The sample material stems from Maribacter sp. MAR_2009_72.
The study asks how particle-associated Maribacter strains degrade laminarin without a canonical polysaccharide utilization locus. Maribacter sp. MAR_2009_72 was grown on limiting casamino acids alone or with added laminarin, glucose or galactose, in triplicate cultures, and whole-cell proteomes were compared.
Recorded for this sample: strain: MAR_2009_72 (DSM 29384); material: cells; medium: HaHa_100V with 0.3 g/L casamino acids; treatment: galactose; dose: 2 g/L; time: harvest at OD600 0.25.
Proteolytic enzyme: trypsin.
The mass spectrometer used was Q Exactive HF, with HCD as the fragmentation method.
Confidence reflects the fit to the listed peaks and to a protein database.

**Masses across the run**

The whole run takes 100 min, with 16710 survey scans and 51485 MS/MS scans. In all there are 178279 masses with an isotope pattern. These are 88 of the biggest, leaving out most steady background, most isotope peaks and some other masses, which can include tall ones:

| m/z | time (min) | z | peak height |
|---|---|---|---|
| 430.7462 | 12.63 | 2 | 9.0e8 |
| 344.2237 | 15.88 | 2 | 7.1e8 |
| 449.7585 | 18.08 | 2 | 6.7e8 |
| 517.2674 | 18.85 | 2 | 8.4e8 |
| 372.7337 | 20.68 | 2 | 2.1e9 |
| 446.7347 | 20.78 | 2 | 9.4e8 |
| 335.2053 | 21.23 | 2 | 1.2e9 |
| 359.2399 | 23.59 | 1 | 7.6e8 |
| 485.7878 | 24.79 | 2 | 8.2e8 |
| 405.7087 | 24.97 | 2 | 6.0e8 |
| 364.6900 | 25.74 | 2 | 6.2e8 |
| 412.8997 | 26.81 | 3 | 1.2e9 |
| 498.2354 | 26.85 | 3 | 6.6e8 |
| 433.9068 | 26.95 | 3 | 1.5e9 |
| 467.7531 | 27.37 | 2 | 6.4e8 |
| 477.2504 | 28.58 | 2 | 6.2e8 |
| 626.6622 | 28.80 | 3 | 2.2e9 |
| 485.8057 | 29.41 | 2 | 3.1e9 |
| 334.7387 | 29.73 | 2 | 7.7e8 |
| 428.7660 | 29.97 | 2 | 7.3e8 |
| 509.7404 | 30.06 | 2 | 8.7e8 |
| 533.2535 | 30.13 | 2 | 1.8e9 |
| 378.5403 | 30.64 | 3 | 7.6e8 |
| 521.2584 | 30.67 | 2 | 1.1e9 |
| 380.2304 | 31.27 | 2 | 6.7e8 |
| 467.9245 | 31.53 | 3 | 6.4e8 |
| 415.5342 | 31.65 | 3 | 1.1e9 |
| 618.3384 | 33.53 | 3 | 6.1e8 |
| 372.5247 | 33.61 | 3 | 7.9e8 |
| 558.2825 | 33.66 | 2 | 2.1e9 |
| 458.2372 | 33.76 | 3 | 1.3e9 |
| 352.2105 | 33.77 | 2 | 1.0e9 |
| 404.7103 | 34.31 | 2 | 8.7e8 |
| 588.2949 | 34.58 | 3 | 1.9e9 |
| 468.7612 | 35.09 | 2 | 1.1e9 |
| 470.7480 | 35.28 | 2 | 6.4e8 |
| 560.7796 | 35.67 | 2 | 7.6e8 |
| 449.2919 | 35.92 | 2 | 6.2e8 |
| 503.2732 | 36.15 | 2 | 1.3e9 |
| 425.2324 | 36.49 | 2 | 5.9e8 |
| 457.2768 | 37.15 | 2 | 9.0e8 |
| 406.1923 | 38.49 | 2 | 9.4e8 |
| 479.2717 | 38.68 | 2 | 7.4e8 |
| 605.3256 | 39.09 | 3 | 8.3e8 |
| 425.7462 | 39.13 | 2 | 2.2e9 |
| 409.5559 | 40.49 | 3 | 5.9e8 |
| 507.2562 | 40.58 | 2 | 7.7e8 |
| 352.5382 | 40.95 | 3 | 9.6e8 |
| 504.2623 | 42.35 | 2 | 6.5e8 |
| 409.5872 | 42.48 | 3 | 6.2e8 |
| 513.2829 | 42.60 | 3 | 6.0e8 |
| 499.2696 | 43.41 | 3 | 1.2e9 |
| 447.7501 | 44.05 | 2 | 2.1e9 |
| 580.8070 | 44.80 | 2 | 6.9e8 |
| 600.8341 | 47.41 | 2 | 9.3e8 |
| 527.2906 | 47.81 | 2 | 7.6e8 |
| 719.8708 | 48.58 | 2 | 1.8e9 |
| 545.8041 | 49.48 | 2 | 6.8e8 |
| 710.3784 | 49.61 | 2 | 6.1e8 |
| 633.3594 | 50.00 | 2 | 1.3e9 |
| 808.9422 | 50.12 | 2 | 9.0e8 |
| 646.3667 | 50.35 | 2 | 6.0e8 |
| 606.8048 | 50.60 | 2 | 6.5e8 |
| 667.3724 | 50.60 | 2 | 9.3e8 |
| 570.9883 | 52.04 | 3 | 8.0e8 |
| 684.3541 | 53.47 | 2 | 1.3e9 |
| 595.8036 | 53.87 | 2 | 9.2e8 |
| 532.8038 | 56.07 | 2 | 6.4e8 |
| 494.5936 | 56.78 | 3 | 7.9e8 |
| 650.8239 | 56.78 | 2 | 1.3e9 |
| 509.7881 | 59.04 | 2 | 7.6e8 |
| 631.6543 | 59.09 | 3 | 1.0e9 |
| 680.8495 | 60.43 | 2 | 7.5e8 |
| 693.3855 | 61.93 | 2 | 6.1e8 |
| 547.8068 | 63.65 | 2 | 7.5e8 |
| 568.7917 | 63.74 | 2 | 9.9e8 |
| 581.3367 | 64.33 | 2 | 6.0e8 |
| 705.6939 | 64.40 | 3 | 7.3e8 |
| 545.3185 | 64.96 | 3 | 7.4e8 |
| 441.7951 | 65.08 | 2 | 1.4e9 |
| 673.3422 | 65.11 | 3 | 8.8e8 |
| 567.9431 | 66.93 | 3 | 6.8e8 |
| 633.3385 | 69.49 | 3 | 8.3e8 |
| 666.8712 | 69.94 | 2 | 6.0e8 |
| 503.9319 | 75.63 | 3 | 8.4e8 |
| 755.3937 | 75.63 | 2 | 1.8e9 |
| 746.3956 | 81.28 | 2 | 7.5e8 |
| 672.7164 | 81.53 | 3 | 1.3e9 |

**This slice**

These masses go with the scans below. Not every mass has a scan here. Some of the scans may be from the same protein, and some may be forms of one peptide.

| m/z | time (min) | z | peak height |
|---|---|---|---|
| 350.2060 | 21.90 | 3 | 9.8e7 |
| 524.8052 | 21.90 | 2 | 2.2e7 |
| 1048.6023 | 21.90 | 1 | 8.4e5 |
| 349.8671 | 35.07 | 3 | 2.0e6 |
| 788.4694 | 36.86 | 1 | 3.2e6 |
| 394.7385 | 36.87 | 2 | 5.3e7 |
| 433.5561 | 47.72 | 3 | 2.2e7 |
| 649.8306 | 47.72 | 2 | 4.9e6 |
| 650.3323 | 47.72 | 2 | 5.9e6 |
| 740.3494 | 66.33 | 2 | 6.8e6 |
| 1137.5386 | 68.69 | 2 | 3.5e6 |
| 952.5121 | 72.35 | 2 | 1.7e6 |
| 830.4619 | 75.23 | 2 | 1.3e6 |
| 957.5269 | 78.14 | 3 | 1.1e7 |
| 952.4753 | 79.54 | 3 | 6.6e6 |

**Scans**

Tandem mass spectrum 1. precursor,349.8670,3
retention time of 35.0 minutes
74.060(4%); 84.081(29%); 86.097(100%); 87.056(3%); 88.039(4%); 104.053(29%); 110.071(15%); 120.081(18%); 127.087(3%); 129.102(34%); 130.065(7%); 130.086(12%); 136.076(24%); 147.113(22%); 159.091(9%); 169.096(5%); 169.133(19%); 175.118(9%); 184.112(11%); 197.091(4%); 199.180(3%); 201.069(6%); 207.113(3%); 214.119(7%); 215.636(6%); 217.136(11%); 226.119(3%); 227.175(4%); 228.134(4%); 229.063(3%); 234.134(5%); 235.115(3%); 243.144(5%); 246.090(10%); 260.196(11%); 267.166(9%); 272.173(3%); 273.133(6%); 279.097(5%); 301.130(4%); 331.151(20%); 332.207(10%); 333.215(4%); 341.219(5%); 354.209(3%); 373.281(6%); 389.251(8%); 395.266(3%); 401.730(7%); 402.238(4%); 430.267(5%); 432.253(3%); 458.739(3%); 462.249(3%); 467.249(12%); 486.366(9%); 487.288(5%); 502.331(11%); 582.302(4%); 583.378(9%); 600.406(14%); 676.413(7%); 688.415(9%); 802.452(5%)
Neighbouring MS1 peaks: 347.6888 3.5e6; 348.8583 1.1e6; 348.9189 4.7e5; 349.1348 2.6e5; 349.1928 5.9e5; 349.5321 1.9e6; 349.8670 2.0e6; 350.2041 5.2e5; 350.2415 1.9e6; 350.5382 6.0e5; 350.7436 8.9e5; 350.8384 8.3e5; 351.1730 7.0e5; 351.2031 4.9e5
Putative peptide: LMNWLNKK as its M+1 isotope (confidence 0.99)
Ion assignments: 86.10 -> imm(L/I); 129.10 -> y1-H2O; 84.08 -> imm(K-NH3); 104.05 -> imm(M); 147.11 -> y1; 467.25 -> y7^2; 130.09 -> y1-NH3; 217.14 -> a2; 502.33 -> y4; 159.09 -> imm(W); 688.42 -> y5; 389.25 -> y3; 401.73 -> y6^2; 802.45 -> y6; 74.06 -> y1^2; 458.74 -> y7-NH3^2; 87.06 -> imm(N)

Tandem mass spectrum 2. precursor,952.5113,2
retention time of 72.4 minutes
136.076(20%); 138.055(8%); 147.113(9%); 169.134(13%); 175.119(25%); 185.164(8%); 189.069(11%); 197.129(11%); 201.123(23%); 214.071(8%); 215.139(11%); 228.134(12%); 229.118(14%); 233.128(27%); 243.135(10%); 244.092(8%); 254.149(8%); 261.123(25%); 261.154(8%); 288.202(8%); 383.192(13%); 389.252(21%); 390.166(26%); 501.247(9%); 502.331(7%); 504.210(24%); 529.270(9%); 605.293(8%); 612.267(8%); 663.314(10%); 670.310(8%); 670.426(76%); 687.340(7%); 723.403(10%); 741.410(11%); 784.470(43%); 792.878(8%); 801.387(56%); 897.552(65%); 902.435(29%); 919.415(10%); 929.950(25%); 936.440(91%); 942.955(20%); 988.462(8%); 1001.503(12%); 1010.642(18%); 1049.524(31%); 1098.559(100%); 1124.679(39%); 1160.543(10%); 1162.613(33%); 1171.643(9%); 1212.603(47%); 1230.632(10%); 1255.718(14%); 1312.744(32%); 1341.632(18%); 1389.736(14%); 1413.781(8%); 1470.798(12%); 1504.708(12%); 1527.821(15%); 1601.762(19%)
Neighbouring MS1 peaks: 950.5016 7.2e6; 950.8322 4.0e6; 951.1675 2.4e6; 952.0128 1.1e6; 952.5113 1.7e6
Putative peptide: EVFGGTGMNILNPALTIR as its M+1 isotope (confidence 0.99)
Protein: Na(+)-translocating NADH-quinone reductase subunit B (nqrB, A0A1H4JDX9, Maribacter dokdonensis)
Ion assignments: 670.43 -> y6; 897.55 -> y8; 784.47 -> y7; 1124.68 -> y10; 1312.74 -> y12; 175.12 -> y1; 201.12 -> a2; 389.25 -> y3; 1010.64 -> y9; 1527.82 -> y15; 1255.72 -> y11; 229.12 -> b2; 1470.80 -> y14; 288.20 -> y2; 988.46 -> b10-H2O; 1413.78 -> y13; 502.33 -> y4

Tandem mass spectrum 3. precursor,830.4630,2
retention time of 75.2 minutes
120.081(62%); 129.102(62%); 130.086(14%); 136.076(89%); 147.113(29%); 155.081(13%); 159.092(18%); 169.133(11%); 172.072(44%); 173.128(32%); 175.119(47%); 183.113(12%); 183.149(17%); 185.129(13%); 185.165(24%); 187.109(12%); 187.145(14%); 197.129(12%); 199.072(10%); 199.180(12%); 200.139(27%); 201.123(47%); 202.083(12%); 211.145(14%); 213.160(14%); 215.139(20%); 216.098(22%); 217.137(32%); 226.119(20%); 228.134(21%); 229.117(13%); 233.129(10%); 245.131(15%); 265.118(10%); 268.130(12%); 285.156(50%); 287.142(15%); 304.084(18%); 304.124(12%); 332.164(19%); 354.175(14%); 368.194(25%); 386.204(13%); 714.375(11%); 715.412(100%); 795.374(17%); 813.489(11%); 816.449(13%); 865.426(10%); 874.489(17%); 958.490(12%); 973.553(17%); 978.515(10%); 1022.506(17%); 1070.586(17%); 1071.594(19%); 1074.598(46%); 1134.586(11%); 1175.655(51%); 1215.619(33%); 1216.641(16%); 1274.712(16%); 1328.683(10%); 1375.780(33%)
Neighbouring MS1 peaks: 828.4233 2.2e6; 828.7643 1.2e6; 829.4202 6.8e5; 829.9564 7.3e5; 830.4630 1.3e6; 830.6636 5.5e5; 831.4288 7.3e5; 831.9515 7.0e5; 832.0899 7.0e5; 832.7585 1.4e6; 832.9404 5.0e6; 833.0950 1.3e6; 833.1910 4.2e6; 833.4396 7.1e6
Putative peptide: NGITVTTVDLSEILGK (confidence 0.99)
Ion assignments: 129.10 -> y1-H2O; 1175.66 -> y11; 285.16 -> b3; 1074.60 -> y10; 172.07 -> b2; 1375.78 -> y13; 147.11 -> y1; 368.19 -> b4-H2O; 874.49 -> y8; 973.55 -> y9; 1274.71 -> y12; 130.09 -> y1-NH3; 386.20 -> b4; 268.13 -> b3-NH3; 187.11 -> y2-NH3

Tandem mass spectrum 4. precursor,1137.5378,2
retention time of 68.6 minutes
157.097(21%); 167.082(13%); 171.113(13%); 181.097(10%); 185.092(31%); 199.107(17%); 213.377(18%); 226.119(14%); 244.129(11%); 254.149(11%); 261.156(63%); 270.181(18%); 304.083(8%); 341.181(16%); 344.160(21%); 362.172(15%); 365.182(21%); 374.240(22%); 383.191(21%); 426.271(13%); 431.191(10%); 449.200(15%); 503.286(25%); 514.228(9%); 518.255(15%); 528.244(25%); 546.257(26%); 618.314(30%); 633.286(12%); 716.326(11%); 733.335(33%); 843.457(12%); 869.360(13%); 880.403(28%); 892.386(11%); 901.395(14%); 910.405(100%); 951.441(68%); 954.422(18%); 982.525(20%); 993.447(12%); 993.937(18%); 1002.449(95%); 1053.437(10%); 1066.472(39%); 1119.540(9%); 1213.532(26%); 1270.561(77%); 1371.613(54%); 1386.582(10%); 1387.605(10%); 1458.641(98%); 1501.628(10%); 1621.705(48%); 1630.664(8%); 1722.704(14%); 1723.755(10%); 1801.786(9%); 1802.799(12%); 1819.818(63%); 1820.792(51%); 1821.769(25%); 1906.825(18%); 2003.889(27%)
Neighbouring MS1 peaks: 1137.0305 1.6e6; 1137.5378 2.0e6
Putative peptide: VGIPSPTYSTGFDAFDDEINK as its M+1 isotope (confidence 0.99)
Ion assignments: 910.41 -> y16^2; 1458.64 -> y13; 1002.45 -> y18^2; 1270.56 -> y11; 951.44 -> y8; 1819.82 -> y16; 261.16 -> y2; 1371.61 -> y12; 1621.71 -> y14; 1066.47 -> y9; 733.34 -> y6; 185.09 -> internal-PS; 618.31 -> y5; 880.40 -> y7; 2003.89 -> y18; 546.26 -> internal-PSPTY; 1213.53 -> y10; 503.29 -> y4; 374.24 -> y3; 344.16 -> internal-PTY-H2O; 383.19 -> internal-PSPT; 157.10 -> b2; 270.18 -> b3; 993.94 -> y18-NH3^2; 1906.83 -> y17; 199.11 -> internal-PT; 449.20 -> internal-SPTY; 362.17 -> internal-PTY; 901.40 -> y16-H2O^2; 171.11 -> internal-GI; 167.08 -> internal-PS-H2O; 1802.80 -> y16-NH3; 993.45 -> y18-H2O^2; 633.29 -> internal-PSPTYS; 244.13 -> y2-NH3; 181.10 -> internal-PT-H2O; 1801.79 -> y16-H2O

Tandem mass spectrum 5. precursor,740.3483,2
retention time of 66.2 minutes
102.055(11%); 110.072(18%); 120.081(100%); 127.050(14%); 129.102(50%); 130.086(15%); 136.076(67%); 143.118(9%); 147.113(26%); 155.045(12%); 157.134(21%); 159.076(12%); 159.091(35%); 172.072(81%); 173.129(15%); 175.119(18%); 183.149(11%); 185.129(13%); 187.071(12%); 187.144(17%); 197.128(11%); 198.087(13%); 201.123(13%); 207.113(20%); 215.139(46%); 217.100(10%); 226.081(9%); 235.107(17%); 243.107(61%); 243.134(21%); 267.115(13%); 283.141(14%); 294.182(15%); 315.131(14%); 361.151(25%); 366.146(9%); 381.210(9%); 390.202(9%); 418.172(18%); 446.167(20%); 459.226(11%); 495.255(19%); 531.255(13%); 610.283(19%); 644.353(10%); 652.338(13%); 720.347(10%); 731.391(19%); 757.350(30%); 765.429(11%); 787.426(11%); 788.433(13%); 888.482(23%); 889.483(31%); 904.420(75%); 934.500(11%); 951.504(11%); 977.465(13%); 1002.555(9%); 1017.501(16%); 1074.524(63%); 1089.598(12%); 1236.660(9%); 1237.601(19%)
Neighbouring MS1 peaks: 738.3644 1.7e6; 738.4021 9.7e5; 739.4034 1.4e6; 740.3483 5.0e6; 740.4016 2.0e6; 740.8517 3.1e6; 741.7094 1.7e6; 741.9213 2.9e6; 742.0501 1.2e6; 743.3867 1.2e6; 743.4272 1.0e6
Putative peptide: GNAYGIFFDNSFK (confidence 0.99)
Ion assignments: 120.08 -> imm(F); 172.07 -> b2; 904.42 -> y7; 136.08 -> imm(Y); 1074.52 -> y9; 243.11 -> b3; 129.10 -> y1-H2O; 757.35 -> y6; 147.11 -> y1; 207.11 -> internal-AY-CO; 446.17 -> b5-NH3; 495.26 -> y4; 610.28 -> y5; 235.11 -> internal-AY; 1017.50 -> y8; 294.18 -> y2; 130.09 -> y1-NH3; 155.05 -> b2-NH3; 226.08 -> b3-NH3; 381.21 -> y3

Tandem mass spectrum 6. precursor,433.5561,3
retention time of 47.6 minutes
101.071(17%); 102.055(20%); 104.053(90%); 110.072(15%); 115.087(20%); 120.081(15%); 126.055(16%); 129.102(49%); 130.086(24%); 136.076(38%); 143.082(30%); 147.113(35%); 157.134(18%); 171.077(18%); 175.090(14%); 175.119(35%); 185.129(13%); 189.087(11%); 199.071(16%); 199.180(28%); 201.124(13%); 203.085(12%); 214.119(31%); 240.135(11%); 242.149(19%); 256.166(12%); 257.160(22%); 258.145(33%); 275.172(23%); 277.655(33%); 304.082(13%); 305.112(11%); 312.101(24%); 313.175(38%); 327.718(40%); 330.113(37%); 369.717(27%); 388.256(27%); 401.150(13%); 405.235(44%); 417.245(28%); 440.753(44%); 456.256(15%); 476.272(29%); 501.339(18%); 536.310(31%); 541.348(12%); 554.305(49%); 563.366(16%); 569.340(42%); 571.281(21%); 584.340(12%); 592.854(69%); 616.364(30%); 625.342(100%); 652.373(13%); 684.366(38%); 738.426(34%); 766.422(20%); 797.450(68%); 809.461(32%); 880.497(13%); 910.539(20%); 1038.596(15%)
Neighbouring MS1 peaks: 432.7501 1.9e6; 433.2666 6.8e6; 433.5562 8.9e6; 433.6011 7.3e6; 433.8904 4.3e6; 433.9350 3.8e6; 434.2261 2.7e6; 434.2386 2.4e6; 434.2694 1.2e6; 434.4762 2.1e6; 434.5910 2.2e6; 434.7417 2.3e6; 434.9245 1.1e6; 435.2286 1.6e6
Putative peptide: ESMAAAIAHLER (confidence 0.99)
Ion assignments: 625.34 -> y5; 104.05 -> imm(M); 554.31 -> y4; 440.75 -> y8^2; 405.24 -> y7^2; 313.18 -> y5^2; 330.11 -> b3-H2O; 175.12 -> y1; 738.43 -> y6; 277.66 -> y4^2; 809.46 -> y7; 214.12 -> internal-AAA; 476.27 -> y9^2; 417.25 -> y3; 369.72 -> y6^2; 102.06 -> a1; 199.07 -> b2-H2O; 110.07 -> imm(H); 401.15 -> b4-H2O; 880.50 -> y8; 256.17 -> internal-AAI; 189.09 -> a2
Probably co-isolated: IIREGLDLLQK/3 at m/z 433.27, with 147.11 -> y1; 275.17 -> y2; 388.26 -> y3; 501.34 -> y4; 569.34 -> b5; 616.36 -> y5; 797.45 -> b7; 910.54 -> b8

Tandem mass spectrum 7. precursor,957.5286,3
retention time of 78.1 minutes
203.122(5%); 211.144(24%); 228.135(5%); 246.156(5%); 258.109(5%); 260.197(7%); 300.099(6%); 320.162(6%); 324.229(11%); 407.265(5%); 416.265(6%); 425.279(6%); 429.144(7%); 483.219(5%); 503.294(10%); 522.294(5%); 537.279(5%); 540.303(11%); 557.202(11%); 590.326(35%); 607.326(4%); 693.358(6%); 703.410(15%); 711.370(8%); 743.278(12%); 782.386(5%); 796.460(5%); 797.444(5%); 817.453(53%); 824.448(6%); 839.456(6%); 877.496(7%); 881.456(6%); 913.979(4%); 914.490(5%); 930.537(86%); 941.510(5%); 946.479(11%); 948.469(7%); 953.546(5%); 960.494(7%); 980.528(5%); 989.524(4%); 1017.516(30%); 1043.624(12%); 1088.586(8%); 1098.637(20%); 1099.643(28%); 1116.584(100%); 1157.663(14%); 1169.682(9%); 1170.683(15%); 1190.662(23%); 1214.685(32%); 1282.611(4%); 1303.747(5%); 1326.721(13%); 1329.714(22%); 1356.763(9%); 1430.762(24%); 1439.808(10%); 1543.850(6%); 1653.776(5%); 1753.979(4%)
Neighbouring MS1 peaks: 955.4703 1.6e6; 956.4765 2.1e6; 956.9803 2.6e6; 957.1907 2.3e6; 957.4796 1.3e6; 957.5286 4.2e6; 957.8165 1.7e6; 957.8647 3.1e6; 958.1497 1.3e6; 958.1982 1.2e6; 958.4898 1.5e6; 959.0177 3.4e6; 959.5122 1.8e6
Putative peptide: GVYFLTQHAVPLLTDGGGIINISSGLAR as its M+1 isotope (confidence 0.99)
Ion assignments: 1116.58 -> b10; 930.54 -> y9; 817.45 -> y8; 590.33 -> y6; 1214.69 -> y13; 1017.52 -> b9; 1430.76 -> y15; 211.14 -> internal-PL; 1329.71 -> y14; 703.41 -> y7; 1157.66 -> y12; 1326.72 -> b12; 1043.62 -> y10; 324.23 -> internal-PLL; 540.30 -> internal-PLLTD; 946.48 -> b8; 1439.81 -> b13; 503.29 -> y5; 1088.59 -> a10; 877.50 -> y18^2; 416.27 -> y4; 320.16 -> b3; 1543.85 -> y16; 425.28 -> internal-PLLT; 246.16 -> y2; 228.14 -> internal-IN; 953.55 -> y20-H2O^2; 607.33 -> b11^2; 1753.98 -> y18; 989.52 -> a9; 913.98 -> b18^2

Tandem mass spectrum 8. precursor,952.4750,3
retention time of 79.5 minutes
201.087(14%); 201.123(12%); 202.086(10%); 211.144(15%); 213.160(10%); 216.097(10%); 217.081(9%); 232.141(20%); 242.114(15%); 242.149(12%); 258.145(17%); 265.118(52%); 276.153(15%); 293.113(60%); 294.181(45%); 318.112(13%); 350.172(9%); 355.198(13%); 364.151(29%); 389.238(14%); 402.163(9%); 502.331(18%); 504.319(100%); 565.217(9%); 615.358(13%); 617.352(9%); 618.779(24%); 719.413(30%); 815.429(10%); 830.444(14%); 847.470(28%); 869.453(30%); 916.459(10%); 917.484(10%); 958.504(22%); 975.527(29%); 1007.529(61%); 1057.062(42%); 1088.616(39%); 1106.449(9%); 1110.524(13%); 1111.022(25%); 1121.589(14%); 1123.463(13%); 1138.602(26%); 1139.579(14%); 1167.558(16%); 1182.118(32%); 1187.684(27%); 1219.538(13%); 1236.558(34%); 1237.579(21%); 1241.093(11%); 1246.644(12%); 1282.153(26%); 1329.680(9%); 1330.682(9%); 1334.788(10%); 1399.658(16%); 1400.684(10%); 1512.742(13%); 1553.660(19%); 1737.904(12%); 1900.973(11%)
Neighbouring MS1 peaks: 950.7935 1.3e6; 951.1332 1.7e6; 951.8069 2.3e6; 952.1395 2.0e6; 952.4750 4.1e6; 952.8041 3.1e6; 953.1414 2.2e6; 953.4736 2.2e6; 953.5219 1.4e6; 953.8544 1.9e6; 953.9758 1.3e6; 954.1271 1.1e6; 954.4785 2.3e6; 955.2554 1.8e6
Putative peptide: TDGQYNTTAGNLMADIVLQQSQPIFK as its M+2 isotope (confidence 0.99)
Ion assignments: 504.32 -> y4; 294.18 -> y2; 1088.62 -> y9; 1236.56 -> b12; 719.41 -> y6; 975.53 -> y8; 847.47 -> y7; 1187.68 -> y10; 1282.15 -> y23-NH3^2; 958.50 -> y8-NH3; 1553.66 -> b15; 830.44 -> y7-NH3; 1123.46 -> b11; 1219.54 -> b12-NH3; 615.36 -> y5-NH3; 318.11 -> internal-MAD; 217.08 -> b2; 1106.45 -> b11-NH3; 402.16 -> b4; 565.22 -> b5

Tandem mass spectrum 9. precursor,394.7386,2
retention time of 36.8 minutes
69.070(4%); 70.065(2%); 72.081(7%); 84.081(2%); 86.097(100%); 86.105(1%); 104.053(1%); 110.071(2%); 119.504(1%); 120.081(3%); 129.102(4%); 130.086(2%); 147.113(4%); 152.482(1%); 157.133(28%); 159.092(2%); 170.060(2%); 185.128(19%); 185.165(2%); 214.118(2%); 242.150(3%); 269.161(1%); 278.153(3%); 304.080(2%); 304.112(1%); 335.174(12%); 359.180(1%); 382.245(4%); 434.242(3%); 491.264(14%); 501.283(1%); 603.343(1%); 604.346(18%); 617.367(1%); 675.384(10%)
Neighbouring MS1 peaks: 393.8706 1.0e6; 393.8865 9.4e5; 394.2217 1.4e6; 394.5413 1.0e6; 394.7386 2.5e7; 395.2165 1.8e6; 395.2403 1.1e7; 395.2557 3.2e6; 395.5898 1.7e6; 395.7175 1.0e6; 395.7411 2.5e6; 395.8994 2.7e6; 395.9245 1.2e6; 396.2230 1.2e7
Putative peptide: IALGVGMK (confidence 0.99)
Ion assignments: 86.10 -> imm(L/I); 157.13 -> a2; 185.13 -> b2; 604.35 -> y6; 491.26 -> y5; 335.17 -> y3; 675.38 -> y7; 72.08 -> imm(V); 129.10 -> y1-H2O; 147.11 -> y1; 434.24 -> y4; 278.15 -> y2; 242.15 -> internal-ALG; 130.09 -> y1-NH3; 214.12 -> internal-GVG; 84.08 -> imm(K-NH3); 104.05 -> imm(M)

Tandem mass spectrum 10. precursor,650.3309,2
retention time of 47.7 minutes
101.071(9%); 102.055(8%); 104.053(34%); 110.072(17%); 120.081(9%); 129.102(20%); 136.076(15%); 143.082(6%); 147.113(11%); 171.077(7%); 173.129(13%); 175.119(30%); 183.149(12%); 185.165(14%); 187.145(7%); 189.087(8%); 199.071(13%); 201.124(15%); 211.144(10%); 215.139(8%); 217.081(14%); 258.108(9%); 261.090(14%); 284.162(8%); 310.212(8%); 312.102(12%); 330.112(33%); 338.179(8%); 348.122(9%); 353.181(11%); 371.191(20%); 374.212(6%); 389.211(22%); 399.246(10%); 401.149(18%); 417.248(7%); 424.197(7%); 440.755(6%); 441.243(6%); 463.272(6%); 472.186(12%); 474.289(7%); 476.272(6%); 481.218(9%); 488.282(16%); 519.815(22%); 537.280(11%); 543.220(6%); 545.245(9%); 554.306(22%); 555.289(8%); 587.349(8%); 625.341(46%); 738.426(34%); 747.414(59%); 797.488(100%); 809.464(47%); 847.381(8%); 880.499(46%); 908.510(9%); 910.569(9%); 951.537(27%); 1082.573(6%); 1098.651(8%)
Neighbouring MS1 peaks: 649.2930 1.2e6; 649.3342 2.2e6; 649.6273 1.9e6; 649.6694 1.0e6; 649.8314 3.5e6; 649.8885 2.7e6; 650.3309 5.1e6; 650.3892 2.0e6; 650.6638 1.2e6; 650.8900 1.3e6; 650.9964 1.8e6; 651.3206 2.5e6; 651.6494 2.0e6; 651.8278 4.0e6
Putative peptide: ESMAAAIAHLER as its M+1 isotope (confidence 0.99)
Ion assignments: 809.46 -> y7; 625.34 -> y5; 880.50 -> y8; 738.43 -> y6; 104.05 -> imm(M); 330.11 -> b3-H2O; 175.12 -> y1; 951.54 -> y9; 554.31 -> y4; 401.15 -> b4-H2O; 110.07 -> imm(H); 217.08 -> b2; 199.07 -> b2-H2O; 472.19 -> b5-H2O; 537.28 -> y4-NH3; 348.12 -> b3; 189.09 -> a2; 102.06 -> a1; 417.25 -> y3; 543.22 -> b6-H2O; 1082.57 -> y10; 476.27 -> y9^2; 440.76 -> y8^2; 143.08 -> internal-AA

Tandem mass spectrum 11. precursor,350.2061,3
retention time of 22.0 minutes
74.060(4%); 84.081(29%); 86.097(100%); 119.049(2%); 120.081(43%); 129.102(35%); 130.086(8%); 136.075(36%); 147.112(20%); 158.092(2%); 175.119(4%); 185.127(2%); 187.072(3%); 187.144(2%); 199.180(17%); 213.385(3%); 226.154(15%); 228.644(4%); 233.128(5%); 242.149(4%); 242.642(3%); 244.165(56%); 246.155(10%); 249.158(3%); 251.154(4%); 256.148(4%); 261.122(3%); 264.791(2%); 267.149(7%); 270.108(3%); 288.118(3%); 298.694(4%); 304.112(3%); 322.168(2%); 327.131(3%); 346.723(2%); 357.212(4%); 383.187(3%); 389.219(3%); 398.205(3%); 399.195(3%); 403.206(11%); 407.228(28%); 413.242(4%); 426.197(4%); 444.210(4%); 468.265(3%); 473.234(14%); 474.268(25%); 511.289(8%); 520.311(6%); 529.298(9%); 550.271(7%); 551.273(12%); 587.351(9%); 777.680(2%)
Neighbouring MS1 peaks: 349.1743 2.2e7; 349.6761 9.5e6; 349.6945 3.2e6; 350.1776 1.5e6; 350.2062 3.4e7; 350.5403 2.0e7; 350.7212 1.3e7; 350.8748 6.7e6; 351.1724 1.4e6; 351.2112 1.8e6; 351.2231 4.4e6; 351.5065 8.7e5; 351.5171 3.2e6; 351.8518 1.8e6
Putative peptide: LKDATIYPK (confidence 0.99)
Protein: Na(+)-translocating NADH-quinone reductase subunit B (nqrB, A0A1H4JDX9, Maribacter dokdonensis)
Ion assignments: 86.10 -> imm(L/I); 244.17 -> y2; 136.08 -> imm(Y); 129.10 -> y1-H2O; 84.08 -> imm(K-NH3); 407.23 -> y3; 147.11 -> y1; 226.15 -> y2-H2O; 529.30 -> b5; 130.09 -> y1-NH3; 511.29 -> b5-H2O; 520.31 -> y4; 233.13 -> internal-YP-CO; 74.06 -> y1^2; 357.21 -> b3; 256.15 -> b5-H2O^2; 261.12 -> internal-YP; 468.27 -> y8^2; 270.11 -> internal-DAT-H2O; 288.12 -> internal-DAT; 389.22 -> y3-H2O; 187.07 -> internal-DA

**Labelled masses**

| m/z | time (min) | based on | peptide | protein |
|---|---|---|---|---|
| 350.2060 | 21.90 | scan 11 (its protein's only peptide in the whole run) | LKDATIYPK | nqrB (rests on one peptide) |
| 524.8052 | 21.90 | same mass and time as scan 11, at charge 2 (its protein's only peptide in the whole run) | LKDATIYPK | nqrB (rests on one peptide) |
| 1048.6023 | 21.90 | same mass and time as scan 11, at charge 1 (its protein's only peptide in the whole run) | LKDATIYPK | nqrB (rests on one peptide) |
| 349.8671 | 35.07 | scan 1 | LMNWLNKK as its M+1 isotope | - |
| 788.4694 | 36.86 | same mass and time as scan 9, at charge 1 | IALGVGMK | - |
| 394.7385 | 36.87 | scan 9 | IALGVGMK | - |
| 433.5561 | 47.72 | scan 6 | ESMAAAIAHLER | - |
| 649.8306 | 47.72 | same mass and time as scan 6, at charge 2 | ESMAAAIAHLER | - |
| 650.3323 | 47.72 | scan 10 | ESMAAAIAHLER as its M+1 isotope | - |
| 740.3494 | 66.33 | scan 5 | GNAYGIFFDNSFK | - |
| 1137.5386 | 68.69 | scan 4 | VGIPSPTYSTGFDAFDDEINK as its M+1 isotope | - |
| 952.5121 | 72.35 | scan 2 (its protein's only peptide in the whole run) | EVFGGTGMNILNPALTIR as its M+1 isotope | nqrB (rests on one peptide) |
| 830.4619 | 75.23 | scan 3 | NGITVTTVDLSEILGK | - |
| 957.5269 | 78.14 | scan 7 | GVYFLTQHAVPLLTDGGGIINISSGLAR as its M+1 isotope | - |
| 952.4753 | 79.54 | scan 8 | TDGQYNTTAGNLMADIVLQQSQPIFK as its M+2 isotope | - |

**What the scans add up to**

- Scans 2 and 11: 2 peptides of Na(+)-translocating NADH-quinone reductase subunit B (nqrB, A0A1H4JDX9, Maribacter dokdonensis). These scans cover residues 169-186 and 405-413 of its 427 residues.